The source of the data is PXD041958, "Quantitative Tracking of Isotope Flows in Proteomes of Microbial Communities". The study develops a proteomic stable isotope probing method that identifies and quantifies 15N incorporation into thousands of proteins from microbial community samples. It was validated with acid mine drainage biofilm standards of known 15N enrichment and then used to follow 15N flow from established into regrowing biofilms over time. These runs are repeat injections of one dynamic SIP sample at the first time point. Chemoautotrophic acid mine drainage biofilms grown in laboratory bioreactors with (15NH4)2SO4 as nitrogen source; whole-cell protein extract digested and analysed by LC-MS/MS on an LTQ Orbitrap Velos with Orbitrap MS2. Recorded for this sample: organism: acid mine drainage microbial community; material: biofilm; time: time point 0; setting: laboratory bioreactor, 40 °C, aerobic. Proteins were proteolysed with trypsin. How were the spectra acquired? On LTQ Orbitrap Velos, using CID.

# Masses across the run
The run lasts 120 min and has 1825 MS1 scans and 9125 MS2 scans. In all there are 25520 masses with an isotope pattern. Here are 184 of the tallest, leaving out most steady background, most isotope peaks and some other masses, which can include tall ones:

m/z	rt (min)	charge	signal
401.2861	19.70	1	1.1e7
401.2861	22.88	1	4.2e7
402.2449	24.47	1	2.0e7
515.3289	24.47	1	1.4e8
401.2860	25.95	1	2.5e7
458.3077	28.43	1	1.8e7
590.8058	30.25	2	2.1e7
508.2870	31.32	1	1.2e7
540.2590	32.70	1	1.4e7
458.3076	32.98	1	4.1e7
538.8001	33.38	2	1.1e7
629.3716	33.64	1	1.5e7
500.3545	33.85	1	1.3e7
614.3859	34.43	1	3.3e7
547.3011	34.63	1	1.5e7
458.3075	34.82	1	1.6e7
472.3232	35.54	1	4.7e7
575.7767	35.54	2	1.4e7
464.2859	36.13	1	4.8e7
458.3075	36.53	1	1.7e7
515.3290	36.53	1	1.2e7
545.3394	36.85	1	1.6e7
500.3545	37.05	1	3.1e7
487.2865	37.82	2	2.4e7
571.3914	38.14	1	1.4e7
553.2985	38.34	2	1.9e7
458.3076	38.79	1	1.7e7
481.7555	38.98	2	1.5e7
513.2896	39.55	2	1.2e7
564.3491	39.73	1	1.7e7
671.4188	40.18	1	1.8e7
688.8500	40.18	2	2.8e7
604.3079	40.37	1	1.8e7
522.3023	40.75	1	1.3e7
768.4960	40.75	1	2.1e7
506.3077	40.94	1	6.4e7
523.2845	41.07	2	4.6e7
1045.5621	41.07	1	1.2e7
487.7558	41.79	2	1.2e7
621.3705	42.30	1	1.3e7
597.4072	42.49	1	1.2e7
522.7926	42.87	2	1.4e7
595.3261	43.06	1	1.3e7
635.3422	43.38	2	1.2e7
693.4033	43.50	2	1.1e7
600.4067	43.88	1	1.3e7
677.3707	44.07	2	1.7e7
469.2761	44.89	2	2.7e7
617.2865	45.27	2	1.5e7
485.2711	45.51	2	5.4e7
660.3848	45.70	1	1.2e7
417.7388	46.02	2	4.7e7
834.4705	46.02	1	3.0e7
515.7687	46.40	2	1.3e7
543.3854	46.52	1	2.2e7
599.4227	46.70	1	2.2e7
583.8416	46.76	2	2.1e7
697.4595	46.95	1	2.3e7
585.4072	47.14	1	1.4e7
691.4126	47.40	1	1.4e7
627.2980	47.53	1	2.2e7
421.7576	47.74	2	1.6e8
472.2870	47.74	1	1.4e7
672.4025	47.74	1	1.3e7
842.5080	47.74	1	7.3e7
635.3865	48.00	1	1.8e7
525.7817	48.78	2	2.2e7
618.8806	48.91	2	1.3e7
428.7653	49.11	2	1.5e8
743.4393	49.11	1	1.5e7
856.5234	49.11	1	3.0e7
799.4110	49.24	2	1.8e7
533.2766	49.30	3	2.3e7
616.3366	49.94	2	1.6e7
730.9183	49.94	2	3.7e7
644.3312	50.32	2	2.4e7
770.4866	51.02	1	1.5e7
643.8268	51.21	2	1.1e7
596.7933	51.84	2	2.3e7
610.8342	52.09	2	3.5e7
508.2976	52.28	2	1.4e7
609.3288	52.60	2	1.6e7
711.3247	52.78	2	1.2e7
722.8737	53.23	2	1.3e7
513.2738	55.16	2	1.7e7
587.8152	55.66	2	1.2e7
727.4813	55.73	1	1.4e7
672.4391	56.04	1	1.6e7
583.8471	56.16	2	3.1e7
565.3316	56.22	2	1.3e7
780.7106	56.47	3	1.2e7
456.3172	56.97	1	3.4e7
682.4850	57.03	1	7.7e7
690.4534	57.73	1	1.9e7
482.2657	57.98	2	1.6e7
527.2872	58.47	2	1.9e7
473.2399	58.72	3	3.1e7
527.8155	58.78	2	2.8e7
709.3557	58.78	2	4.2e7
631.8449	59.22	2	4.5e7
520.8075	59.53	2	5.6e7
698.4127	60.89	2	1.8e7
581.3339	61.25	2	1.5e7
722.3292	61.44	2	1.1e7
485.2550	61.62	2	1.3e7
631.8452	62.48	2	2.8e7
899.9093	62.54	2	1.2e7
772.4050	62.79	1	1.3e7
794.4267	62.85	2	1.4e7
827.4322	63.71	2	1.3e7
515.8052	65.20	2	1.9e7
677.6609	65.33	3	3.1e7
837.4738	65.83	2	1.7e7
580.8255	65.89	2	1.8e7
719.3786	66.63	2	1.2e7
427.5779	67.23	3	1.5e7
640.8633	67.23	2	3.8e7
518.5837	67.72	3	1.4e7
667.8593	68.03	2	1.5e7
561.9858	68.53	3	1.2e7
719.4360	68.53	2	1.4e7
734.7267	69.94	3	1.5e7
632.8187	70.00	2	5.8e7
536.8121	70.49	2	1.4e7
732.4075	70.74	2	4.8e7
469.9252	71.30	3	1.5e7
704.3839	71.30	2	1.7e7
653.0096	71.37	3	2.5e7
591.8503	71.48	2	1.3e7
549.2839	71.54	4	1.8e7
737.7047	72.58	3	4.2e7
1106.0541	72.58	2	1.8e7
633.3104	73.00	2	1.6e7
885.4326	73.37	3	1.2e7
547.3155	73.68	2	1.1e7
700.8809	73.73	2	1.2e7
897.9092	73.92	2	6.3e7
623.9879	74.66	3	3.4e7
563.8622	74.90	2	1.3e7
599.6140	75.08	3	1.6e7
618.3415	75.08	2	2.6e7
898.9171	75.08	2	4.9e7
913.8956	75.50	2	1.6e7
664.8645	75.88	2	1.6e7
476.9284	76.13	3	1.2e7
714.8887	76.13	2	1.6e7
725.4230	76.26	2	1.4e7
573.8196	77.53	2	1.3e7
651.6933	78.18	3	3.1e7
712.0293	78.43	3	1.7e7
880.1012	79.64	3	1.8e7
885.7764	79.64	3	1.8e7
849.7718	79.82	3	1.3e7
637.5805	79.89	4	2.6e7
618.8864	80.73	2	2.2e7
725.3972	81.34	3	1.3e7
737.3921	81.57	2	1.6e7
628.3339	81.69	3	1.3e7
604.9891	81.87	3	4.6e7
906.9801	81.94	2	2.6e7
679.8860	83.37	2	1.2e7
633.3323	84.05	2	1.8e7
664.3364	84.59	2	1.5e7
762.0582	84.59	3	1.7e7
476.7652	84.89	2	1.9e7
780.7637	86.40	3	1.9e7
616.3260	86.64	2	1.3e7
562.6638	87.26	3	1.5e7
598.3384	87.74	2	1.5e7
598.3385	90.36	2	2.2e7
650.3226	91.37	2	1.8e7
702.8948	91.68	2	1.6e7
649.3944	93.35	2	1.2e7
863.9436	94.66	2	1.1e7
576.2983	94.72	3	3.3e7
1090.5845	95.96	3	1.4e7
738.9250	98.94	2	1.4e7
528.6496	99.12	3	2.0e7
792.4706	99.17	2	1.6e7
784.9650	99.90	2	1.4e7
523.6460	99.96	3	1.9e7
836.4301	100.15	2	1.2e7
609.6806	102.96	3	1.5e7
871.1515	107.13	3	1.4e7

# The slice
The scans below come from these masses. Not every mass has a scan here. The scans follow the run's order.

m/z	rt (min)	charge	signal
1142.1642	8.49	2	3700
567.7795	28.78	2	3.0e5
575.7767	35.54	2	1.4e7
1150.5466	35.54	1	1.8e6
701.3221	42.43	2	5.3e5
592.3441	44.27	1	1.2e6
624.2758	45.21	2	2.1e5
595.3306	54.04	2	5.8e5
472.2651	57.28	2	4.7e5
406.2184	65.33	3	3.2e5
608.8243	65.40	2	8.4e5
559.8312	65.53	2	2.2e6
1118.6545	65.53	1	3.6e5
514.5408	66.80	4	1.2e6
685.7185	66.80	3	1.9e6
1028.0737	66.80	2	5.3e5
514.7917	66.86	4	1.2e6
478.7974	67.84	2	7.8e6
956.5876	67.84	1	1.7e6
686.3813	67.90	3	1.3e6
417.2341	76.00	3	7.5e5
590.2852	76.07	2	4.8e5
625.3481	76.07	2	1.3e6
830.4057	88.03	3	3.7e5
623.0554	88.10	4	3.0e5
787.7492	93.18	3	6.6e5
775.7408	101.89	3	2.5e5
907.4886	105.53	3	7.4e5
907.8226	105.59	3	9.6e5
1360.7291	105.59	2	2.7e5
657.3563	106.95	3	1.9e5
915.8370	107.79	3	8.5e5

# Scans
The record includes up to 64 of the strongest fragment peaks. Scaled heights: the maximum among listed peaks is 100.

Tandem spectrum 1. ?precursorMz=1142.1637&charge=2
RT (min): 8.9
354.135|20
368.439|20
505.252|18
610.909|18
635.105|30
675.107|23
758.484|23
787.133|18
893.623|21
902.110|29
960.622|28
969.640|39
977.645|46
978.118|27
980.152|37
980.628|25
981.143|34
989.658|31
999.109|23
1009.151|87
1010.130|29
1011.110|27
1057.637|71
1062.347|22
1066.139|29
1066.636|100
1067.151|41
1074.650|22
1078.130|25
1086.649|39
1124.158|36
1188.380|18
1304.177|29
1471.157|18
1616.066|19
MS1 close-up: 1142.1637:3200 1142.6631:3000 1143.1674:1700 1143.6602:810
Best candidate: not identified

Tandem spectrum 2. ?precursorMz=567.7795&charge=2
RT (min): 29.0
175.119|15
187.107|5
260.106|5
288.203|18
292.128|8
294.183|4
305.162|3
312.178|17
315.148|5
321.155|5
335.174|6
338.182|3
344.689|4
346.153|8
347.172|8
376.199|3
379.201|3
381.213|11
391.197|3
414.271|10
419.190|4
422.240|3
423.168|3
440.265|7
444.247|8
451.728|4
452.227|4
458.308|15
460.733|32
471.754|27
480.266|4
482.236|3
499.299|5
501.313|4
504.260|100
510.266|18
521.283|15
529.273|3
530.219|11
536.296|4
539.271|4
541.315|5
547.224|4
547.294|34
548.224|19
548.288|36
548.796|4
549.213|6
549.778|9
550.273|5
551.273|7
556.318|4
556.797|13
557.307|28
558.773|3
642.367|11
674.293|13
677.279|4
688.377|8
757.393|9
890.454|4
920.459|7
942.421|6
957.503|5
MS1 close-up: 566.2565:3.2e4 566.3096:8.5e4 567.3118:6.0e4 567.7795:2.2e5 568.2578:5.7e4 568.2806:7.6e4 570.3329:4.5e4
Best candidate: DVYDTTKHR (confidence 0.99)
Fragment ions:
y1: 175.119
y2: 312.178
y4: 541.315
y5: 642.367
y6: 757.393
y6^2: 379.201
y7: 920.459
y7^2: 460.733
y8^2: 510.266
y7-18^2: 451.728
b6-18: 677.279
a2: 187.107
prec-18^2: 558.773
y7-18^2 13C: 452.227

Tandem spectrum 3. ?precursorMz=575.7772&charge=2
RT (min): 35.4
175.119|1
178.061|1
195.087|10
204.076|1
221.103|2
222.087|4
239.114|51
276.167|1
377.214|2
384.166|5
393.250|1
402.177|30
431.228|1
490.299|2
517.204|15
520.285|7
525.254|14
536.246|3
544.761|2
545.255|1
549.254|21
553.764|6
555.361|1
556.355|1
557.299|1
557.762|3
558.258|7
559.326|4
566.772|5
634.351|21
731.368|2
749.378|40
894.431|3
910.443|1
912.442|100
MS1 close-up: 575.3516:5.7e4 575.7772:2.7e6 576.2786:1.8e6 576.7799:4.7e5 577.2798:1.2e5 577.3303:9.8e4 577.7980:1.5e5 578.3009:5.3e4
Best candidate: THYN(deam)GSLTTR (confidence 0.99)
Fragment ions:
y1: 175.119
y2: 276.167
y3: 377.214
y4: 490.299
y6: 634.351
y7: 749.378
y8: 912.442
y9^2: 525.254
b2: 239.114
b3: 402.177
b4: 517.204
y7-18: 731.368
y8-18: 894.431
b2-18: 221.103
b3-18: 384.166
prec-18^2: 566.772

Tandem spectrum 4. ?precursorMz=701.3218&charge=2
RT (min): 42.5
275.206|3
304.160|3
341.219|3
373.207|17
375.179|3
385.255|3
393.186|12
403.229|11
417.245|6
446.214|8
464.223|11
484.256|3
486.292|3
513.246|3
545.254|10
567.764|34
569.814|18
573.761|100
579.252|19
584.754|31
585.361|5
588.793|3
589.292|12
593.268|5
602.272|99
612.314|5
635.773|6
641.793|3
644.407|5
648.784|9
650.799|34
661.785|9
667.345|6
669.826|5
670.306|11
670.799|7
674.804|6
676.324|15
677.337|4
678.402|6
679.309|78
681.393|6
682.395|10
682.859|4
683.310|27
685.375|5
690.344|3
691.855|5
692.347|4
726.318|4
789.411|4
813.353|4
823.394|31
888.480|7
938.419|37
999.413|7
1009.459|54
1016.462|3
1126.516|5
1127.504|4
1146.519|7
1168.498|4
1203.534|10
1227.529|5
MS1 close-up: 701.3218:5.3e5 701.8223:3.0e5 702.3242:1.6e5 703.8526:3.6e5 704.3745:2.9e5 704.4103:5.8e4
Best candidate: TPGHADFSGEVER (confidence 0.99)
Fragment ions:
y2: 304.160
y3: 403.229
y5: 589.292
y6: 676.324
y7: 823.394
y8: 938.419
y9: 1009.459
y10: 1146.519
y10^2: 573.761
y11: 1203.534
y11^2: 602.272
y12^2: 650.799
b4: 393.186
b5: 464.223
b6: 579.252
b7: 726.318
b8: 813.353
b10: 999.413
b12: 1227.529
y11-18^2: 593.268
y12-18^2: 641.793
b4-18: 375.179
b5-18: 446.214

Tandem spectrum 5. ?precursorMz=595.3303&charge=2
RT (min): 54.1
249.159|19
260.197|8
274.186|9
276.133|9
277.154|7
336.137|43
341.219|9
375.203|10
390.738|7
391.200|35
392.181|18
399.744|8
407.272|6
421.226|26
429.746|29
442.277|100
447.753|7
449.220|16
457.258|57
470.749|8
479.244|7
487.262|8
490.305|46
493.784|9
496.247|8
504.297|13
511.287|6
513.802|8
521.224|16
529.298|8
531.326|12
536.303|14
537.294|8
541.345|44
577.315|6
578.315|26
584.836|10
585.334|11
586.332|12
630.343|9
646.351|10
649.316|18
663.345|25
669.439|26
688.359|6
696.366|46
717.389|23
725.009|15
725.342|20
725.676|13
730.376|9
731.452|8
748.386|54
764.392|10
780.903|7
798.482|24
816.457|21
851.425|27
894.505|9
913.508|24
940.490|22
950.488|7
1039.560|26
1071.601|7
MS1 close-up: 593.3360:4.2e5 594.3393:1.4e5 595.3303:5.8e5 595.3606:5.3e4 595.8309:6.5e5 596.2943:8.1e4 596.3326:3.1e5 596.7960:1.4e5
Best candidate: YLN(deam)EKVPGIR (confidence 0.99)
Fragment ions:
y4: 442.277
y5: 541.345
y6: 669.439
y7: 798.482
y7^2: 399.744
y8: 913.508
y8^2: 457.258
y9^2: 513.802
b2: 277.154
b3: 392.181
b4: 521.224
b5: 649.316
b6: 748.386
y7-18^2: 390.738
b6-18: 730.376
a2: 249.159
prec-18^2: 586.332

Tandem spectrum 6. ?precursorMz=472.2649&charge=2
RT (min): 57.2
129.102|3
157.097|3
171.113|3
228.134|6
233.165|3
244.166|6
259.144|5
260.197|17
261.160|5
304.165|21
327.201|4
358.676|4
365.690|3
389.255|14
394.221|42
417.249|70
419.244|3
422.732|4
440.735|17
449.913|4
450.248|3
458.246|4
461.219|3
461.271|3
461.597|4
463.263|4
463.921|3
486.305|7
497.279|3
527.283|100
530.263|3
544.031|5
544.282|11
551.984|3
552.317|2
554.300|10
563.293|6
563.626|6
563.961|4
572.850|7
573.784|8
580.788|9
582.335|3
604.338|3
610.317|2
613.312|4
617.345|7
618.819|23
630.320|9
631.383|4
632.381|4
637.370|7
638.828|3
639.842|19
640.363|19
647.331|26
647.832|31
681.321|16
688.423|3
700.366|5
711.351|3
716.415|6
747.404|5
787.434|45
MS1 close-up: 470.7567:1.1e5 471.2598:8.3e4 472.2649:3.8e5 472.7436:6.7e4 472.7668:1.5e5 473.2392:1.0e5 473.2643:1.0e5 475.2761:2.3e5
Best candidate: GVFIPGEPK (confidence 0.50)
Fragment ions:
y2: 244.166
y5: 527.283
y6: 640.363
y7: 787.434
y7^2: 394.221
b2: 157.097
b3: 304.165
b4: 417.249
b7: 700.366
a2: 129.102
a4: 389.255
prec-18^2: 463.263
int. FI-28: 233.165
int. FI: 261.160

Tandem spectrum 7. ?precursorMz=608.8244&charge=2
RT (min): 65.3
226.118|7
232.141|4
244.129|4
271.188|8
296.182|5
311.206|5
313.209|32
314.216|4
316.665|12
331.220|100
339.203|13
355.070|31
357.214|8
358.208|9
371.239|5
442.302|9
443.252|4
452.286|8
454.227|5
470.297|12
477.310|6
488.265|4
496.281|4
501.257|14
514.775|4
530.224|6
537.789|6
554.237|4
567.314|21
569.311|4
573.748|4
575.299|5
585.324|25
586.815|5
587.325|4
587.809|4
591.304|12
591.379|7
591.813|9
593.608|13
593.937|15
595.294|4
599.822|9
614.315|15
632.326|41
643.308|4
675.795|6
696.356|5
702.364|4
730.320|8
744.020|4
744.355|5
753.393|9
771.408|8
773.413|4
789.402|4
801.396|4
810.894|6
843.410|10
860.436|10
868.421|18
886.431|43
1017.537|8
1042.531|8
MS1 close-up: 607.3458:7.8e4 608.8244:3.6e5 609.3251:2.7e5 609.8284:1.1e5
Best candidate: AATILDWDRR (confidence 0.99)
Fragment ions:
y2: 331.220
y4: 632.326
y6: 860.436
y8^2: 537.789
b3: 244.129
b4: 357.214
b5: 470.297
b6: 585.324
b7: 771.408
b8: 886.431
b9: 1042.531
y2-18: 313.209
y4-18: 614.315
y5-17: 730.320
y6-17: 843.410
b3-18: 226.118
b4-18: 339.203
b5-18: 452.286
b6-18: 567.314
b7-18: 753.393
b8-18: 868.421
a5: 442.302
prec-18^2: 599.822
int. TILD: 443.252
int. LDWD: 530.224

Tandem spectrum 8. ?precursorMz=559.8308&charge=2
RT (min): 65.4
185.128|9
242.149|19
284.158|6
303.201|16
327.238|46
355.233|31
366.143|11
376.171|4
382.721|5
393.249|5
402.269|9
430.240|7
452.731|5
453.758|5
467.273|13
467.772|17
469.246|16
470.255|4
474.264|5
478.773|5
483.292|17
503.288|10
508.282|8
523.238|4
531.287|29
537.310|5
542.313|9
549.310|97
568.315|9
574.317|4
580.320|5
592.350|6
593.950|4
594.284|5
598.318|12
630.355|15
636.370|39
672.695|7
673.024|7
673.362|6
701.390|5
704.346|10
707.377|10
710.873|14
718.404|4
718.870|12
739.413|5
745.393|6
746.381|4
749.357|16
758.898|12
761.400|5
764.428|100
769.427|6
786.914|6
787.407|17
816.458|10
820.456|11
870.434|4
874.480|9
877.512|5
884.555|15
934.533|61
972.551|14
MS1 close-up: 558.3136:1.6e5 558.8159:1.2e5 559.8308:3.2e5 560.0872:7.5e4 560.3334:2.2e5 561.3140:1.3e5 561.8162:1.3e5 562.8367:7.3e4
Best candidate: LAGIQAYVGVK (confidence 0.99)
Fragment ions:
y3: 303.201
y4: 402.269
y6: 636.370
y7: 764.428
y7^2: 382.721
y8: 877.512
y9: 934.533
y9^2: 467.772
y10^2: 503.288
b2: 185.128
b3: 242.149
b4: 355.233
b5: 483.292
b8: 816.458
b10: 972.551
a4: 327.238

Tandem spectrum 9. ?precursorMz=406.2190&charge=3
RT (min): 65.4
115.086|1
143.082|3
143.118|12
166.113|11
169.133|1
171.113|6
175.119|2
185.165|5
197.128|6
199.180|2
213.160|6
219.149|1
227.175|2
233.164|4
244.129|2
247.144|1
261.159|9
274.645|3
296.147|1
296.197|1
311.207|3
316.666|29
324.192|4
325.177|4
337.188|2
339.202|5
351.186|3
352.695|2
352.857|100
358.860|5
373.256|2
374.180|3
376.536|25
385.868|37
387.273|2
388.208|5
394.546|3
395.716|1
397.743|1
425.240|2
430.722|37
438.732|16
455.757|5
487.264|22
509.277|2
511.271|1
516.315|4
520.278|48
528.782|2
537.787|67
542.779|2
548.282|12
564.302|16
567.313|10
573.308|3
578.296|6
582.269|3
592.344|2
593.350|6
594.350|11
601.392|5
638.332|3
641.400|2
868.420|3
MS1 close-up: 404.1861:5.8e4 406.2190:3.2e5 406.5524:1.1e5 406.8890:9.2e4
Best candidate: AATILDWDRR (confidence 0.99)
Fragment ions:
y1: 175.119
y2^2: 166.113
y4^2: 316.666
y5^2: 374.180
y6^2: 430.722
y7^2: 487.264
y7^3: 325.177
y8^2: 537.787
y8^3: 358.860
y9^2: 573.308
b2: 143.082
b3: 244.129
y8-18^2: 528.782
y9-18^2: 564.302
b4-18: 339.202
b6-18: 567.313
b8-18: 868.420
a2: 115.086

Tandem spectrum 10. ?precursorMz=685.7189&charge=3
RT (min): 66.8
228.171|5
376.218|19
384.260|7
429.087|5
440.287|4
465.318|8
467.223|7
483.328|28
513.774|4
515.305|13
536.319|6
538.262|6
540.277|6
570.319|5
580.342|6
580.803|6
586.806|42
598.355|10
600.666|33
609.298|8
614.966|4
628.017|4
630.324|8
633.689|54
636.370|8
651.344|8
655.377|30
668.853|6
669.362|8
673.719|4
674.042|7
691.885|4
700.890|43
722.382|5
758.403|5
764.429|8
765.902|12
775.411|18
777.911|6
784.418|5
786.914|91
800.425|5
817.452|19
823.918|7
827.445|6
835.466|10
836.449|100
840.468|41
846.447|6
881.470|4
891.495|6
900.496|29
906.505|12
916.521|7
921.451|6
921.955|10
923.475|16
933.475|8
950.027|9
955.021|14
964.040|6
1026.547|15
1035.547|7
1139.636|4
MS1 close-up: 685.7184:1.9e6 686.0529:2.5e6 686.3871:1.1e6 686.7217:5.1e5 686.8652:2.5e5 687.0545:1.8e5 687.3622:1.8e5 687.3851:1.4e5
Best candidate: GVVKVGDEIEIVGIRDTQK (confidence 0.99)
Fragment ions:
y3: 376.218
y7: 817.452
y8: 916.521
y9^2: 515.305
y11^2: 636.370
y12^2: 700.890
y13^2: 758.403
y14^2: 786.914
y15^2: 836.449
y16^2: 900.496
y16^3: 600.666
y17^2: 950.027
y17^3: 633.689
b4: 384.260
b5: 483.328
b7: 655.377
b8: 784.418
b10: 1026.547
b10^2: 513.774
b11: 1139.636
b11^2: 570.319
b16^2: 840.468
b18^2: 955.021
y5-17: 630.324
y7-17: 800.425
y12-18^2: 691.885
y14-18^2: 777.911
y15-18^2: 827.445
y16-18^2: 891.495
b5-18: 465.318
a3: 228.171

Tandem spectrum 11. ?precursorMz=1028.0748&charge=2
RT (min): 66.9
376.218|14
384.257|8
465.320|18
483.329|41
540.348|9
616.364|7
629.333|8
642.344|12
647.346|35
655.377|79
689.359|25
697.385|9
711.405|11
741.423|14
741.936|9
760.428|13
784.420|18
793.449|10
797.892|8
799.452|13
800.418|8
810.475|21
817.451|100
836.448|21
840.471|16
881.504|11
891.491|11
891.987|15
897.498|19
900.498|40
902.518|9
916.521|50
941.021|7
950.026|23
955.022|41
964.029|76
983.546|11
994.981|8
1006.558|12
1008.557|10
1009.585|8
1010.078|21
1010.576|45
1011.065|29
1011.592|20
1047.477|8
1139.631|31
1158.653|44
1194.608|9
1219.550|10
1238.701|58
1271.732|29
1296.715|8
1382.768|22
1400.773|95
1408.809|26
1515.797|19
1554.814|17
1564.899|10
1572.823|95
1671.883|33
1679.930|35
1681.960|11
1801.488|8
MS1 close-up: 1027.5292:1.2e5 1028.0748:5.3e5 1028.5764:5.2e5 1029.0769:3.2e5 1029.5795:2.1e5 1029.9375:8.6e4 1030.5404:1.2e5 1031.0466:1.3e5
The same neutral mass as scan 10, at another charge and at about the same time. The peaks in common include scan 10's b16^2, b18^2, y3, y7, y8, y15^2, y16^2 and y17^2.
Best candidate: GVVKVGDEIEIVGIRDTQK (confidence 0.99)
Fragment ions:
y3: 376.218
y5: 647.346
y6: 760.428
y7: 817.451
y8: 916.521
y10: 1158.653
y11: 1271.732
y12: 1400.773
y13: 1515.797
y14: 1572.823
y15: 1671.883
y15^2: 836.448
y16^2: 900.498
y17^2: 950.026
b4: 384.257
b5: 483.329
b6: 540.348
b7: 655.377
b8: 784.420
b9: 897.498
b11: 1139.631
b12: 1238.701
b14: 1408.809
b15: 1564.899
b16: 1679.930
b16^2: 840.471
b18^2: 955.022
y5-18: 629.333
y7-17: 800.418
y9-18: 1011.592
y12-18: 1382.768
y14-18: 1554.814
y16-18^2: 891.491
y16-17^2: 891.987
y17-18^2: 941.021
b5-18: 465.320

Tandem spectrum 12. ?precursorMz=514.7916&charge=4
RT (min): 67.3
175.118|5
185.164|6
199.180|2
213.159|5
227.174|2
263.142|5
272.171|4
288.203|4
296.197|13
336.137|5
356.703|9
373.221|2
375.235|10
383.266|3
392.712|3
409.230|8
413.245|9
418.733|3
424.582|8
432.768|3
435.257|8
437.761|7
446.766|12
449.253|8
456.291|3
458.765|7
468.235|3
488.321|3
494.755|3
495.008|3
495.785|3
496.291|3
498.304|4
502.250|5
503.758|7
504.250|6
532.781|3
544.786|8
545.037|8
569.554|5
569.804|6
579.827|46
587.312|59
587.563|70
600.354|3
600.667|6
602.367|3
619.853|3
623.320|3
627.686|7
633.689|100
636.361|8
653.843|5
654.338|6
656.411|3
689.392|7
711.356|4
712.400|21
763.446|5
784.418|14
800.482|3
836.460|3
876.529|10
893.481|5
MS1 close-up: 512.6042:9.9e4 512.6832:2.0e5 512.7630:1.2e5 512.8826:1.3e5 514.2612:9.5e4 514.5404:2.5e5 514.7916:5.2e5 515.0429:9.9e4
Best candidate: GVVKVGDEIEIVGIRDTQK as its M+1 isotope (confidence 0.75)
Fragment ions:
y7^2: 409.230
y8^2: 458.765
y10^2: 579.827
y11^3: 424.582
y16^3: 600.667
y17^3: 633.689
b8: 784.418
b8^2: 392.712
b9^2: 449.253
b12^2: 619.853
int. IVGI: 383.266

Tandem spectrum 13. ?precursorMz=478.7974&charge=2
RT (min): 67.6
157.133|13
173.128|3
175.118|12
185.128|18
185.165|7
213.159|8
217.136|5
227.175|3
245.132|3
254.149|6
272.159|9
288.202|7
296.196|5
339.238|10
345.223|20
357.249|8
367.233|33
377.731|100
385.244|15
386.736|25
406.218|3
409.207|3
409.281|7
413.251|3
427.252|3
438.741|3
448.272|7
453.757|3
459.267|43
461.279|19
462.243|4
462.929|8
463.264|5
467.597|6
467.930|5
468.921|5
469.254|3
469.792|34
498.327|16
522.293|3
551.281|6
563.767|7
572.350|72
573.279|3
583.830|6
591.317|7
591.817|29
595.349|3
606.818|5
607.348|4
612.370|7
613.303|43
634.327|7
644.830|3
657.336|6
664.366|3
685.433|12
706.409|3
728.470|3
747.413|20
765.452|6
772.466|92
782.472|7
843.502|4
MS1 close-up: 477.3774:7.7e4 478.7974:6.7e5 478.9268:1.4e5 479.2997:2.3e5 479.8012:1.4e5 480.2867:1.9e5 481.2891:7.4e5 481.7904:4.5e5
Best candidate: LASILNGIR (confidence 0.99)
Fragment ions:
y1: 175.118
y2: 288.202
y3: 345.223
y4: 459.267
y5: 572.350
y6: 685.433
y7: 772.466
y7^2: 386.736
y8: 843.502
b2: 185.128
b3: 272.159
b4: 385.244
b5: 498.327
b6: 612.370
b8: 782.472
y7-18^2: 377.731
y8-18^2: 413.251
b3-18: 254.149
b4-18: 367.233
b6-17: 595.349
b8-17: 765.452
a2: 157.133
a4: 357.249
prec-18^2: 469.792
int. IL: 227.175

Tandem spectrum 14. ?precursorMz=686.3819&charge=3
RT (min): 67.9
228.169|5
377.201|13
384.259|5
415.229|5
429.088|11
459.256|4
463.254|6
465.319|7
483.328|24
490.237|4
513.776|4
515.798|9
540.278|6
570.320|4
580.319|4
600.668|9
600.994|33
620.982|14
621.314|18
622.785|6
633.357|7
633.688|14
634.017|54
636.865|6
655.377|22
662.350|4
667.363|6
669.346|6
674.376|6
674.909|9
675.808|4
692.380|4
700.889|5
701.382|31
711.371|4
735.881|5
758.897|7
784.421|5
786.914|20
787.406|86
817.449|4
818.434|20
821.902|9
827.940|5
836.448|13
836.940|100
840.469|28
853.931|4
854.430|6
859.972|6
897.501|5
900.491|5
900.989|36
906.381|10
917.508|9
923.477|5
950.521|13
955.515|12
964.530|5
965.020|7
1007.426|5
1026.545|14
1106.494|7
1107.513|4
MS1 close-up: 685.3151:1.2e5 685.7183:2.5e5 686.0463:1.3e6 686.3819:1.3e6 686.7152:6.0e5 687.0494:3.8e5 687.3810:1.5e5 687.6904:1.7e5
Best candidate: GVVKVGDEIEIVGIRDTQ(deam)K as its M+1 isotope (confidence 0.90)
Fragment ions:
y3: 377.201
y7: 818.434
y8: 917.508
y8^2: 459.256
y9^2: 515.798
y10^2: 580.319
y11^2: 636.865
y12^2: 701.382
y13^2: 758.897
y14^2: 787.406
y15^2: 836.940
y16^2: 900.989
y16^3: 600.994
y17^2: 950.521
y17^3: 634.017
b4: 384.259
b5: 483.328
b7: 655.377
b8: 784.421
b9: 897.501
b10: 1026.545
b10^2: 513.776
b11^2: 570.320
b16^2: 840.469
b18^2: 955.515
y12-18^2: 692.380
y15-18^2: 827.940
b5-18: 465.319
a3: 228.169

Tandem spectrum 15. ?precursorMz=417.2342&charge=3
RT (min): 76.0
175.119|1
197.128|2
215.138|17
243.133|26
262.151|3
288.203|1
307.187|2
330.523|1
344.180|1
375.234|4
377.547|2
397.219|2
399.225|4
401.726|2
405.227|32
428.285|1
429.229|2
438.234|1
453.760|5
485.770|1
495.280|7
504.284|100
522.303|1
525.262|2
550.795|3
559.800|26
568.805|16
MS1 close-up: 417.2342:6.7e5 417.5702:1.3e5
Best candidate: LQ(deam)TIRDFLSR (confidence 0.99)
Fragment ions:
y1: 175.119
y2: 262.151
y3: 375.234
y4: 522.303
y6^2: 397.219
y7^2: 453.760
y8^2: 504.284
y9^2: 568.805
b2: 243.133
b3: 344.180
b5^2: 307.187
b7^2: 438.234
y8-18^2: 495.280
y9-18^2: 559.800
b7-18^2: 429.229
b8-18^2: 485.770
a2: 215.138

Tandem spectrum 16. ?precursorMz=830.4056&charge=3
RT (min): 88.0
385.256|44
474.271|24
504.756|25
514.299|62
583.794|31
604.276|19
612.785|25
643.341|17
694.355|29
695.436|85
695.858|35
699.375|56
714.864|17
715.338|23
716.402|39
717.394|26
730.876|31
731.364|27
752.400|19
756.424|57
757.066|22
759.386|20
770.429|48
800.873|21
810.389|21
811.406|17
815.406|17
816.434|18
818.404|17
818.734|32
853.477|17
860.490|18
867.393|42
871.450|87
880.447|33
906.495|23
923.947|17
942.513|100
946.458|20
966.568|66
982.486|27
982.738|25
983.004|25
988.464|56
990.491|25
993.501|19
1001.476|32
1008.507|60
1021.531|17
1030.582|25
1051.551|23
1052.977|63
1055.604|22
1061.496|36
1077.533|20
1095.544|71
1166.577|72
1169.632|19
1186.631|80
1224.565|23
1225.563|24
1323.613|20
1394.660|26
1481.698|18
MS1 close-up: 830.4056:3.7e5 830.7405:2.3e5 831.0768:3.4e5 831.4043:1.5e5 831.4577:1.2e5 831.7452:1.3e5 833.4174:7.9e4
Best candidate: SNRDLEQFAYVASHDLQ(deam)EPLR (confidence 0.99)
Fragment ions:
y3: 385.256
y4: 514.299
y5: 643.341
y6: 756.424
y7: 871.450
y8: 1008.507
y8^2: 504.756
y9: 1095.544
y10: 1166.577
y10^2: 583.794
y12^2: 714.864
b6: 715.338
b9: 1061.496
b10: 1224.565
b10^2: 612.785
b11: 1323.613
b12: 1394.660
b13: 1481.698
b15^2: 867.393
b16^2: 923.947
b17^2: 988.464
b18^2: 1052.977
y8-18: 990.491
y9-18: 1077.533
y14-17^2: 815.406
b10-17^2: 604.276
b14-18^2: 800.873
b10 13C: 1225.563

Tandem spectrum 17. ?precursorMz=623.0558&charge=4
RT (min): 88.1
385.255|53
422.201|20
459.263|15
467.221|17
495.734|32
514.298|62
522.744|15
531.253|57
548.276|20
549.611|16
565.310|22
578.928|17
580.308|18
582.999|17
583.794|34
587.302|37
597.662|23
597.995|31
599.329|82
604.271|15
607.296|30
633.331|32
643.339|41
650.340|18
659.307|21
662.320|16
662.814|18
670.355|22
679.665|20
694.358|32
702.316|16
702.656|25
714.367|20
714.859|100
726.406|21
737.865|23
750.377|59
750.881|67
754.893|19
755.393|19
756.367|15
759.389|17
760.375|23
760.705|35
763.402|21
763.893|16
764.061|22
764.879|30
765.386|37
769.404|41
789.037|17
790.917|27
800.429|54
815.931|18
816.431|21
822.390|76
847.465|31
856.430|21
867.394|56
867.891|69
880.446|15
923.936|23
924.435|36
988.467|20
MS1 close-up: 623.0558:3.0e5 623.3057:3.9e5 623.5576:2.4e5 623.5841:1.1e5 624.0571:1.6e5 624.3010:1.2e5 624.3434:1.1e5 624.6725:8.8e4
The same neutral mass as scan 16, in a different charge state and at about the same time. Recurring here: that scan's b15^2, b16^2, b17^2, y3, y4, y5, y10^2 and y12^2.
Best candidate: SNRDLEQFAYVASHDLQ(deam)EPLR (confidence 0.99)
Fragment ions:
y3: 385.255
y4: 514.298
y5: 643.339
y9^2: 548.276
y10^2: 583.794
y11^2: 633.331
y12^2: 714.859
y13^2: 750.377
y14^3: 549.611
b7^2: 422.201
b8^2: 495.734
b9^2: 531.253
b11^2: 662.320
b15^2: 867.394
b16^2: 923.936
b17^2: 988.467
b17^3: 659.307
b18^3: 702.316
b9-17^2: 522.744
b10-17^2: 604.271
b18^3 13C: 702.656
y13^2 13C: 750.881
b15^2 13C: 867.891
b16^2 13C: 924.435

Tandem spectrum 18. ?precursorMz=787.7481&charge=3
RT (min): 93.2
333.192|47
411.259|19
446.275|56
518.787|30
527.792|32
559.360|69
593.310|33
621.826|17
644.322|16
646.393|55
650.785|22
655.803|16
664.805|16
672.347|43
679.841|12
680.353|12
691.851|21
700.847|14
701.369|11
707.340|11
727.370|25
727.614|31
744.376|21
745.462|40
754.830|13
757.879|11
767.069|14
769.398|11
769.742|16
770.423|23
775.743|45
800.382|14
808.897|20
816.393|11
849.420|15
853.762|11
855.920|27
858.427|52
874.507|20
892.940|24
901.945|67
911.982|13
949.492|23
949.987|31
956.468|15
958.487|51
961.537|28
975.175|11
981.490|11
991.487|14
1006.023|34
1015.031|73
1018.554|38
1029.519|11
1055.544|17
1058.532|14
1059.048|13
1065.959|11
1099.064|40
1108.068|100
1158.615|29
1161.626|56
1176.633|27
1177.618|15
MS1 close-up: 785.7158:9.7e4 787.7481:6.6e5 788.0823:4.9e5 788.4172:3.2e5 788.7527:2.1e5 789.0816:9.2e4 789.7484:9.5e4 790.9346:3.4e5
Best candidate: EASKEPVVTLMGTGSEVSLLWK (confidence 0.98)
Fragment ions:
y2: 333.192
y3: 446.275
y4: 559.360
y5: 646.393
y6: 745.462
y7: 874.507
y8: 961.537
y9: 1018.554
y11: 1176.633
b10^2: 527.792
b11^2: 593.310
b12^2: 621.826
b13^2: 672.347
b15^2: 744.376
b16^2: 808.897
b17^2: 858.427
b18^2: 901.945
b19^2: 958.487
b20^2: 1015.031
b21^2: 1108.068
y11-18: 1158.615
b10-18^2: 518.787
b14-18^2: 691.851
b16-17^2: 800.382
b17-18^2: 849.420
b18-18^2: 892.940
b19-18^2: 949.492
b19-17^2: 949.987
b20-18^2: 1006.023
b21-18^2: 1099.064

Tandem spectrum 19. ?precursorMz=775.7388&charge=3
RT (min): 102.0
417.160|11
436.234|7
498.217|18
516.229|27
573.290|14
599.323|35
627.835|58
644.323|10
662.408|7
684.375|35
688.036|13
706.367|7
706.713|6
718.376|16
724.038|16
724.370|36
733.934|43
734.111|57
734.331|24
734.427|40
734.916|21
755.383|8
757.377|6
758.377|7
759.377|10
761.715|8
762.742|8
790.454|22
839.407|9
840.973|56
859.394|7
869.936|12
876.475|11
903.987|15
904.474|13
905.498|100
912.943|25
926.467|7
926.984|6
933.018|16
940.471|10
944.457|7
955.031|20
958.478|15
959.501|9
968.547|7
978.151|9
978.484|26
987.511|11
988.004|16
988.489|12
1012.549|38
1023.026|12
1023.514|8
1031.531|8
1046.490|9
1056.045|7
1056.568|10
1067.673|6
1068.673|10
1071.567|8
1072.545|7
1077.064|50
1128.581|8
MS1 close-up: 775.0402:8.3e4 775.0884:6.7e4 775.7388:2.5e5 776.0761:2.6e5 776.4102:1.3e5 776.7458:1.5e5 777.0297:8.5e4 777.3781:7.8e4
Best candidate: ATEDVETLVIGGGIAGLACASHLK (confidence 0.90)
Fragment ions:
y13^2: 599.323
y14^2: 627.835
y15^2: 684.375
y17^2: 790.454
y18^2: 840.973
y19^2: 905.498
y20^2: 955.031
y21^2: 1012.549
y22^2: 1077.064
y22^3: 718.376
b4: 417.160
b5: 516.229
b8: 859.394
b9: 958.478
b10: 1071.567
b11: 1128.581
b5-18: 498.217
b9-18: 940.471

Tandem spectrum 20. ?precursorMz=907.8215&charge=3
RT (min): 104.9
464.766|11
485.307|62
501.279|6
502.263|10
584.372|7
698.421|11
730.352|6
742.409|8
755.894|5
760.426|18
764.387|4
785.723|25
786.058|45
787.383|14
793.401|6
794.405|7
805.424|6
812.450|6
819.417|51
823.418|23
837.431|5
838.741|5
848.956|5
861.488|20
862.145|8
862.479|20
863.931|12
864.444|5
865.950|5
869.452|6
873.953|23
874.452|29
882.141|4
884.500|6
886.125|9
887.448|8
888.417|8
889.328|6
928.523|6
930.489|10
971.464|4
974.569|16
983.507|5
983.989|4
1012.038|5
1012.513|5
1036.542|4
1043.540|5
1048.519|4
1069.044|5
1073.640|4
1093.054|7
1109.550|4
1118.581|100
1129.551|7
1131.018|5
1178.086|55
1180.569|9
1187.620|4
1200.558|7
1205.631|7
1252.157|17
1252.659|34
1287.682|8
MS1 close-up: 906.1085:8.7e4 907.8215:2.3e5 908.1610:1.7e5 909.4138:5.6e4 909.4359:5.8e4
Best candidate: YPSLVSIPVAFEDTQVIYNVPGIAK as its M+1 isotope (confidence 0.90)
Fragment ions:
y5: 485.307
y6: 584.372
y7: 698.421
y8: 861.488
y9: 974.569
y10: 1073.640
b7: 760.426
y16-18^2: 873.953
y16-17^2: 874.452
b7-18: 742.409

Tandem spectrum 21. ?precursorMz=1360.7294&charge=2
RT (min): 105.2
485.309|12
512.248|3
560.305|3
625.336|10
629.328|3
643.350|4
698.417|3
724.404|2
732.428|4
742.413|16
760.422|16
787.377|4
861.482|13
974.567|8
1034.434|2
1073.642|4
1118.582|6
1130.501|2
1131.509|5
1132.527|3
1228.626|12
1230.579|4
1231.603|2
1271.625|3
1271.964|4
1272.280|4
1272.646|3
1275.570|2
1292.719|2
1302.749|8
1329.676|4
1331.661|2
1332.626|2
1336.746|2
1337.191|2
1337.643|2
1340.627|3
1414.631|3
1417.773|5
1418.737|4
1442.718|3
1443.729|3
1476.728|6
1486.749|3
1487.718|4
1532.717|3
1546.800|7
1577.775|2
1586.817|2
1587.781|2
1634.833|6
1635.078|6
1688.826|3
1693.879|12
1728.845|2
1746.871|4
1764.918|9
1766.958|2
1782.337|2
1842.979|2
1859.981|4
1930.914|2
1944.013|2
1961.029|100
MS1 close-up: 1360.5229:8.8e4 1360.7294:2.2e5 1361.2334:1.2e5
Best candidate: YPSLVSIPVAFEDTQVIYNVPGIAK (confidence 0.99)
Fragment ions:
y5: 485.309
y7: 698.417
y8: 861.482
y9: 974.567
y10: 1073.642
y12: 1302.749
y13: 1417.773
y14: 1546.800
y15: 1693.879
y16: 1764.918
y18: 1961.029
b5: 560.305
b7: 760.422
b13: 1418.737
b16: 1746.871
b17: 1859.981
y12-17^2: 643.350
y18-17: 1944.013
b6-18: 629.328
b7-18: 742.413
b17-17: 1842.979
a7: 732.428

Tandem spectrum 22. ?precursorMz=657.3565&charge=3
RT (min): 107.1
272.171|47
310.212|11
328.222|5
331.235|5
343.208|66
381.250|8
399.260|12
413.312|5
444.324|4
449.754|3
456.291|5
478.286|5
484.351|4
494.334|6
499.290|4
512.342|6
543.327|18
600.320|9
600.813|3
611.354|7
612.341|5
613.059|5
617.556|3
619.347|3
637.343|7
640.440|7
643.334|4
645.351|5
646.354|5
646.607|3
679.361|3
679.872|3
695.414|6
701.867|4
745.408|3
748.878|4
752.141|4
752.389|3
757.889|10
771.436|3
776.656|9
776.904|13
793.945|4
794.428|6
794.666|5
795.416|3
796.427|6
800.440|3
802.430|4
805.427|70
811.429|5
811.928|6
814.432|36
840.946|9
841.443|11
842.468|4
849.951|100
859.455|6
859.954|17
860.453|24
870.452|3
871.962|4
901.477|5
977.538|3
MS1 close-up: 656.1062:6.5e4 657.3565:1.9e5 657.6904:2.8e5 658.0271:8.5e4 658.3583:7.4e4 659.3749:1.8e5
Best candidate: QVAPSIVFLDEIDSIAPR (confidence 0.90)
Fragment ions:
y2: 272.171
y3: 343.208
y4: 456.291
y5: 543.327
y7: 771.436
y16^2: 871.962
b7: 695.414
b8: 842.468
y12-17^2: 679.361

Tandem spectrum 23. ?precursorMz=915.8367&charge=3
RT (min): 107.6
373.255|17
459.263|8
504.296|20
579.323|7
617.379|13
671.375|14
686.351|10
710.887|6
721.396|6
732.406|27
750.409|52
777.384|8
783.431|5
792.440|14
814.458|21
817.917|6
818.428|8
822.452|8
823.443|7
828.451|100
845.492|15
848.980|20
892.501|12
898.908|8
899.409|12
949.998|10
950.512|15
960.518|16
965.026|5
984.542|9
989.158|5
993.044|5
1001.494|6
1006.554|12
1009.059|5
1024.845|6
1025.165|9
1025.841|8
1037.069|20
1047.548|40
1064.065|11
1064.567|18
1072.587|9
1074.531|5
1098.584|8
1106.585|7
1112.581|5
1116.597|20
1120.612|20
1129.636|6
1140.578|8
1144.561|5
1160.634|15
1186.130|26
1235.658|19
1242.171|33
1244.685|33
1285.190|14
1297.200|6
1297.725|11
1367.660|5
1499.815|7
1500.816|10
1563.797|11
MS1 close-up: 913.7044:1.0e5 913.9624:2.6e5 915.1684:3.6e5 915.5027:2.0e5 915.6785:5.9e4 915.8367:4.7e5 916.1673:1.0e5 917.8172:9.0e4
Best candidate: LFPELAGSSTLKPEIISDLDLMVVR as its M+2 isotope (confidence 0.99)
Fragment ions:
y3: 373.255
y4: 504.296
y5: 617.379
y6: 732.406
y7: 845.492
y8: 960.518
y9: 1047.548
y10: 1160.634
y13: 1499.815
y13^2: 750.409
y14^2: 814.458
y17^2: 965.026
y19^2: 1037.069
y20^2: 1072.587
y23^2: 1242.171
y23^3: 828.451
b6: 671.375
b11: 1116.597
b12: 1244.685
b15^2: 792.440
b16^2: 848.980
b17^2: 892.501
b18^2: 949.998
b19^2: 1006.554
b20^2: 1064.065
b21^2: 1120.612
b22^2: 1186.130
b23^2: 1235.658
b24^2: 1285.190
b11-18: 1098.584
b15-18^2: 783.431
b20^2 13C: 1064.567
y13 13C: 1500.816

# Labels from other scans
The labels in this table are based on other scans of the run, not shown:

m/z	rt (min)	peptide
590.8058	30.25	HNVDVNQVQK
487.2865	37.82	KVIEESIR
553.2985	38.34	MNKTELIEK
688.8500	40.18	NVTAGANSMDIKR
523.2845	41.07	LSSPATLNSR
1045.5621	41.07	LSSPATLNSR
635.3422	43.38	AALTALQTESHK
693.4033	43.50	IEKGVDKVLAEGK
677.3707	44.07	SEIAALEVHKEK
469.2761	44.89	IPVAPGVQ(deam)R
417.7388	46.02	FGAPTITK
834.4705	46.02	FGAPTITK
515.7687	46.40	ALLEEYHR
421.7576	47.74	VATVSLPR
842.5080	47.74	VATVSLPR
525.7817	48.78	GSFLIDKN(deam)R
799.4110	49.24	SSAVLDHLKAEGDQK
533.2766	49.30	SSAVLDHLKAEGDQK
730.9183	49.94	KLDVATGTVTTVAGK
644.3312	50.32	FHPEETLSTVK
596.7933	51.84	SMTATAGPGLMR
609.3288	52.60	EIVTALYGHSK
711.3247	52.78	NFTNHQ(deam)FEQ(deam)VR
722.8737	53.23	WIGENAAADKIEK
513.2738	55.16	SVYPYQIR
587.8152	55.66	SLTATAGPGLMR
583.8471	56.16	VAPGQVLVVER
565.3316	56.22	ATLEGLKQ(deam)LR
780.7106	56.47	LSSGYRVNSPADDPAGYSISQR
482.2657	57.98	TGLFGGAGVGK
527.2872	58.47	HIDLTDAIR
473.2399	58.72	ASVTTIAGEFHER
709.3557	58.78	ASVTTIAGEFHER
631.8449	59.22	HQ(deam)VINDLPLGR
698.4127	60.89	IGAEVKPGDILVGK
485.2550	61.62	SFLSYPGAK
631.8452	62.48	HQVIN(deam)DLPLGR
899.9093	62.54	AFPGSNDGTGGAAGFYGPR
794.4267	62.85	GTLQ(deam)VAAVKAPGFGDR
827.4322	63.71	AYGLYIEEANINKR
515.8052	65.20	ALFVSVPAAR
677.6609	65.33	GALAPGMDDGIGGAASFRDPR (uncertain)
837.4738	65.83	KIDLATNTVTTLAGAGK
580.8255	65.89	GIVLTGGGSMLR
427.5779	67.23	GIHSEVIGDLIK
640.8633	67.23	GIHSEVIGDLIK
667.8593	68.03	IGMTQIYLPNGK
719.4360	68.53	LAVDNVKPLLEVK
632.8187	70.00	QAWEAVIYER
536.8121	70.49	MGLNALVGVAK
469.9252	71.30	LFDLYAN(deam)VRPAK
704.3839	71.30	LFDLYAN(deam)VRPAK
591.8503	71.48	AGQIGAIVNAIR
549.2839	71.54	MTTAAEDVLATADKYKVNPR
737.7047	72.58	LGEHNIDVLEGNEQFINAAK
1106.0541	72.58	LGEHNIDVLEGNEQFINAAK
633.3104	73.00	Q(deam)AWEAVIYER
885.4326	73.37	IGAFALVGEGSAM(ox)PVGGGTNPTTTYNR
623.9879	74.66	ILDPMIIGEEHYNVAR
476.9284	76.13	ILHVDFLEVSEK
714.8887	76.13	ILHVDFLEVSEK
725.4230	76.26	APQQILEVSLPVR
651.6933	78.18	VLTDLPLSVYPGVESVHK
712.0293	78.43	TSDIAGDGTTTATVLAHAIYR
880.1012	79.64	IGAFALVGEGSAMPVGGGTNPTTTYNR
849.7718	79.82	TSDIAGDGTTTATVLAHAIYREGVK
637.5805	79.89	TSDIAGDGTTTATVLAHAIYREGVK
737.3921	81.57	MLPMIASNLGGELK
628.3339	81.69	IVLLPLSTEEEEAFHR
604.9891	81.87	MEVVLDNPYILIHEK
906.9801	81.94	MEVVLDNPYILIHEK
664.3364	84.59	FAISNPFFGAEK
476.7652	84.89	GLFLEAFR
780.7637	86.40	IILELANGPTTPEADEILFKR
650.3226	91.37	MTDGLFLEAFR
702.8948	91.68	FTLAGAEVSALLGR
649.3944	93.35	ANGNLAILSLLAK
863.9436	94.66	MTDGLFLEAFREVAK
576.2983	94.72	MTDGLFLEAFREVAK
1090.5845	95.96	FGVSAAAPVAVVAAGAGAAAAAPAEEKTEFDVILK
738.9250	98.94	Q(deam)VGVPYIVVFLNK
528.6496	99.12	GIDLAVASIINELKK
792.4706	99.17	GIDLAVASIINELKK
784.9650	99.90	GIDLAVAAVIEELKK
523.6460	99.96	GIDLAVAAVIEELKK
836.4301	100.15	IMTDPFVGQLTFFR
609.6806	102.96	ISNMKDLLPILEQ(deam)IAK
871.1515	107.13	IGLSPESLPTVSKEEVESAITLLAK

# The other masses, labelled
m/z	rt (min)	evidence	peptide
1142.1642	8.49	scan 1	unlabelled
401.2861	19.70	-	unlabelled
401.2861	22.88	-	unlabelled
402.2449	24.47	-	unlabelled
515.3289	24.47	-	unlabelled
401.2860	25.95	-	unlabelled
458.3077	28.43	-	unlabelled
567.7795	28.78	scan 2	DVYDTTKHR
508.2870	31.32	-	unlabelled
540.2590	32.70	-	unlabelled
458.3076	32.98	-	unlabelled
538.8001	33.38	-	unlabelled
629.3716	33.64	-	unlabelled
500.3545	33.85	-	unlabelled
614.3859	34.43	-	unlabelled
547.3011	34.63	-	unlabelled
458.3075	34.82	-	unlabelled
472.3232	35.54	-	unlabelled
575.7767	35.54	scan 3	THYN(deam)GSLTTR
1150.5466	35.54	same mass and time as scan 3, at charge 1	THYN(deam)GSLTTR
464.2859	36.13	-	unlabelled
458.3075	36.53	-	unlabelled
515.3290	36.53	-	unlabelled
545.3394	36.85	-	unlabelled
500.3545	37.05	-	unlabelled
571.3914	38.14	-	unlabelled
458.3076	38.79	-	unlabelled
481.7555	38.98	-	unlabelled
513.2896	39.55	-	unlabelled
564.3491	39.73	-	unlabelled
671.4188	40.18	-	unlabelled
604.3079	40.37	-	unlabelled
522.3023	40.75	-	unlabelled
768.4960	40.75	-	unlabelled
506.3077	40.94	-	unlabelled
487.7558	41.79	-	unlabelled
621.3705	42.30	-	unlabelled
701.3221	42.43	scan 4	TPGHADFSGEVER
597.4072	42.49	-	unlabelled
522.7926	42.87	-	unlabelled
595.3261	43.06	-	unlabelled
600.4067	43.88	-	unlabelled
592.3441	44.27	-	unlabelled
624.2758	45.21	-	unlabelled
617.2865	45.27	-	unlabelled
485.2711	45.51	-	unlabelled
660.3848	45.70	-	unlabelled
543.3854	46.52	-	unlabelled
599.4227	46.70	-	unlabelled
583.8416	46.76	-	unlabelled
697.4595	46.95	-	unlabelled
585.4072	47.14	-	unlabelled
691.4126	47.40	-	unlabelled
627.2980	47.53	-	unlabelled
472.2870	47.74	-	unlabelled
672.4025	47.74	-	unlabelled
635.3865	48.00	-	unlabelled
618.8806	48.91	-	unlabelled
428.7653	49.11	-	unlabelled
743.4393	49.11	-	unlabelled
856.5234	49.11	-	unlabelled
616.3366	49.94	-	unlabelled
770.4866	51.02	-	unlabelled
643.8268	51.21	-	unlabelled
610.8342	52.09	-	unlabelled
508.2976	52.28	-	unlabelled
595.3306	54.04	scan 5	YLN(deam)EKVPGIR
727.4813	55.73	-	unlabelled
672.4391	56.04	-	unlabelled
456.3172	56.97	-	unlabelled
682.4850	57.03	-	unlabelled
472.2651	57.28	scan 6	GVFIPGEPK (uncertain)
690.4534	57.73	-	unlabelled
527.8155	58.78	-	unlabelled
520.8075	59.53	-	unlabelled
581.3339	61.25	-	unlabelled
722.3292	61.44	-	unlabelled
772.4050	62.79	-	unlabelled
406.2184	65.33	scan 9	AATILDWDRR
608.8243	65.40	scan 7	AATILDWDRR
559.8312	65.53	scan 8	LAGIQAYVGVK
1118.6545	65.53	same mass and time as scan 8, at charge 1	LAGIQAYVGVK
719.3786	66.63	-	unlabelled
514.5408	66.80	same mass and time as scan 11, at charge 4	GVVKVGDEIEIVGIRDTQK
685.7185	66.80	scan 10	GVVKVGDEIEIVGIRDTQK
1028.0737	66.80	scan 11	GVVKVGDEIEIVGIRDTQK
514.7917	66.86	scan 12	GVVKVGDEIEIVGIRDTQK as its M+1 isotope (uncertain)
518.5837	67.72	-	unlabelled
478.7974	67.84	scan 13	LASILNGIR
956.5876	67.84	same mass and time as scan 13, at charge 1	LASILNGIR
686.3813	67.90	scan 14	GVVKVGDEIEIVGIRDTQ(deam)K as its M+1 isotope
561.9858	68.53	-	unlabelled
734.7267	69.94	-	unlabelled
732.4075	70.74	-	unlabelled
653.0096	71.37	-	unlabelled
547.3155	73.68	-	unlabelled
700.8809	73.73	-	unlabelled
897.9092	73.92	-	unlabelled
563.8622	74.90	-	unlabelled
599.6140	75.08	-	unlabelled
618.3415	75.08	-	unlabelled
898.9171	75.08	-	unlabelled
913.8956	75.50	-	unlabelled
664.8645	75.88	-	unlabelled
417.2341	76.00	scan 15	LQ(deam)TIRDFLSR
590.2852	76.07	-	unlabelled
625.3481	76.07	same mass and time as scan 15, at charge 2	LQ(deam)TIRDFLSR
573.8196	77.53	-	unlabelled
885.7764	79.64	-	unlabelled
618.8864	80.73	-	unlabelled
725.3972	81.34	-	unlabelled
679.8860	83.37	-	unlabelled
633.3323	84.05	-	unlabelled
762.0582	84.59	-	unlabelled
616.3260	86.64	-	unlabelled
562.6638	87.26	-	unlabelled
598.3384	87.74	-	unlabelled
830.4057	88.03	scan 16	SNRDLEQFAYVASHDLQ(deam)EPLR
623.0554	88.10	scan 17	SNRDLEQFAYVASHDLQ(deam)EPLR
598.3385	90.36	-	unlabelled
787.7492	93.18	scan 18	EASKEPVVTLMGTGSEVSLLWK
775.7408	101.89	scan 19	ATEDVETLVIGGGIAGLACASHLK
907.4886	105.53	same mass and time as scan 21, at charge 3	YPSLVSIPVAFEDTQVIYNVPGIAK
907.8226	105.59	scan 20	YPSLVSIPVAFEDTQVIYNVPGIAK as its M+1 isotope
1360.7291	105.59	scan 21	YPSLVSIPVAFEDTQVIYNVPGIAK
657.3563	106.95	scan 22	QVAPSIVFLDEIDSIAPR
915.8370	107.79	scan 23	LFPELAGSSTLKPEIISDLDLMVVR as its M+2 isotope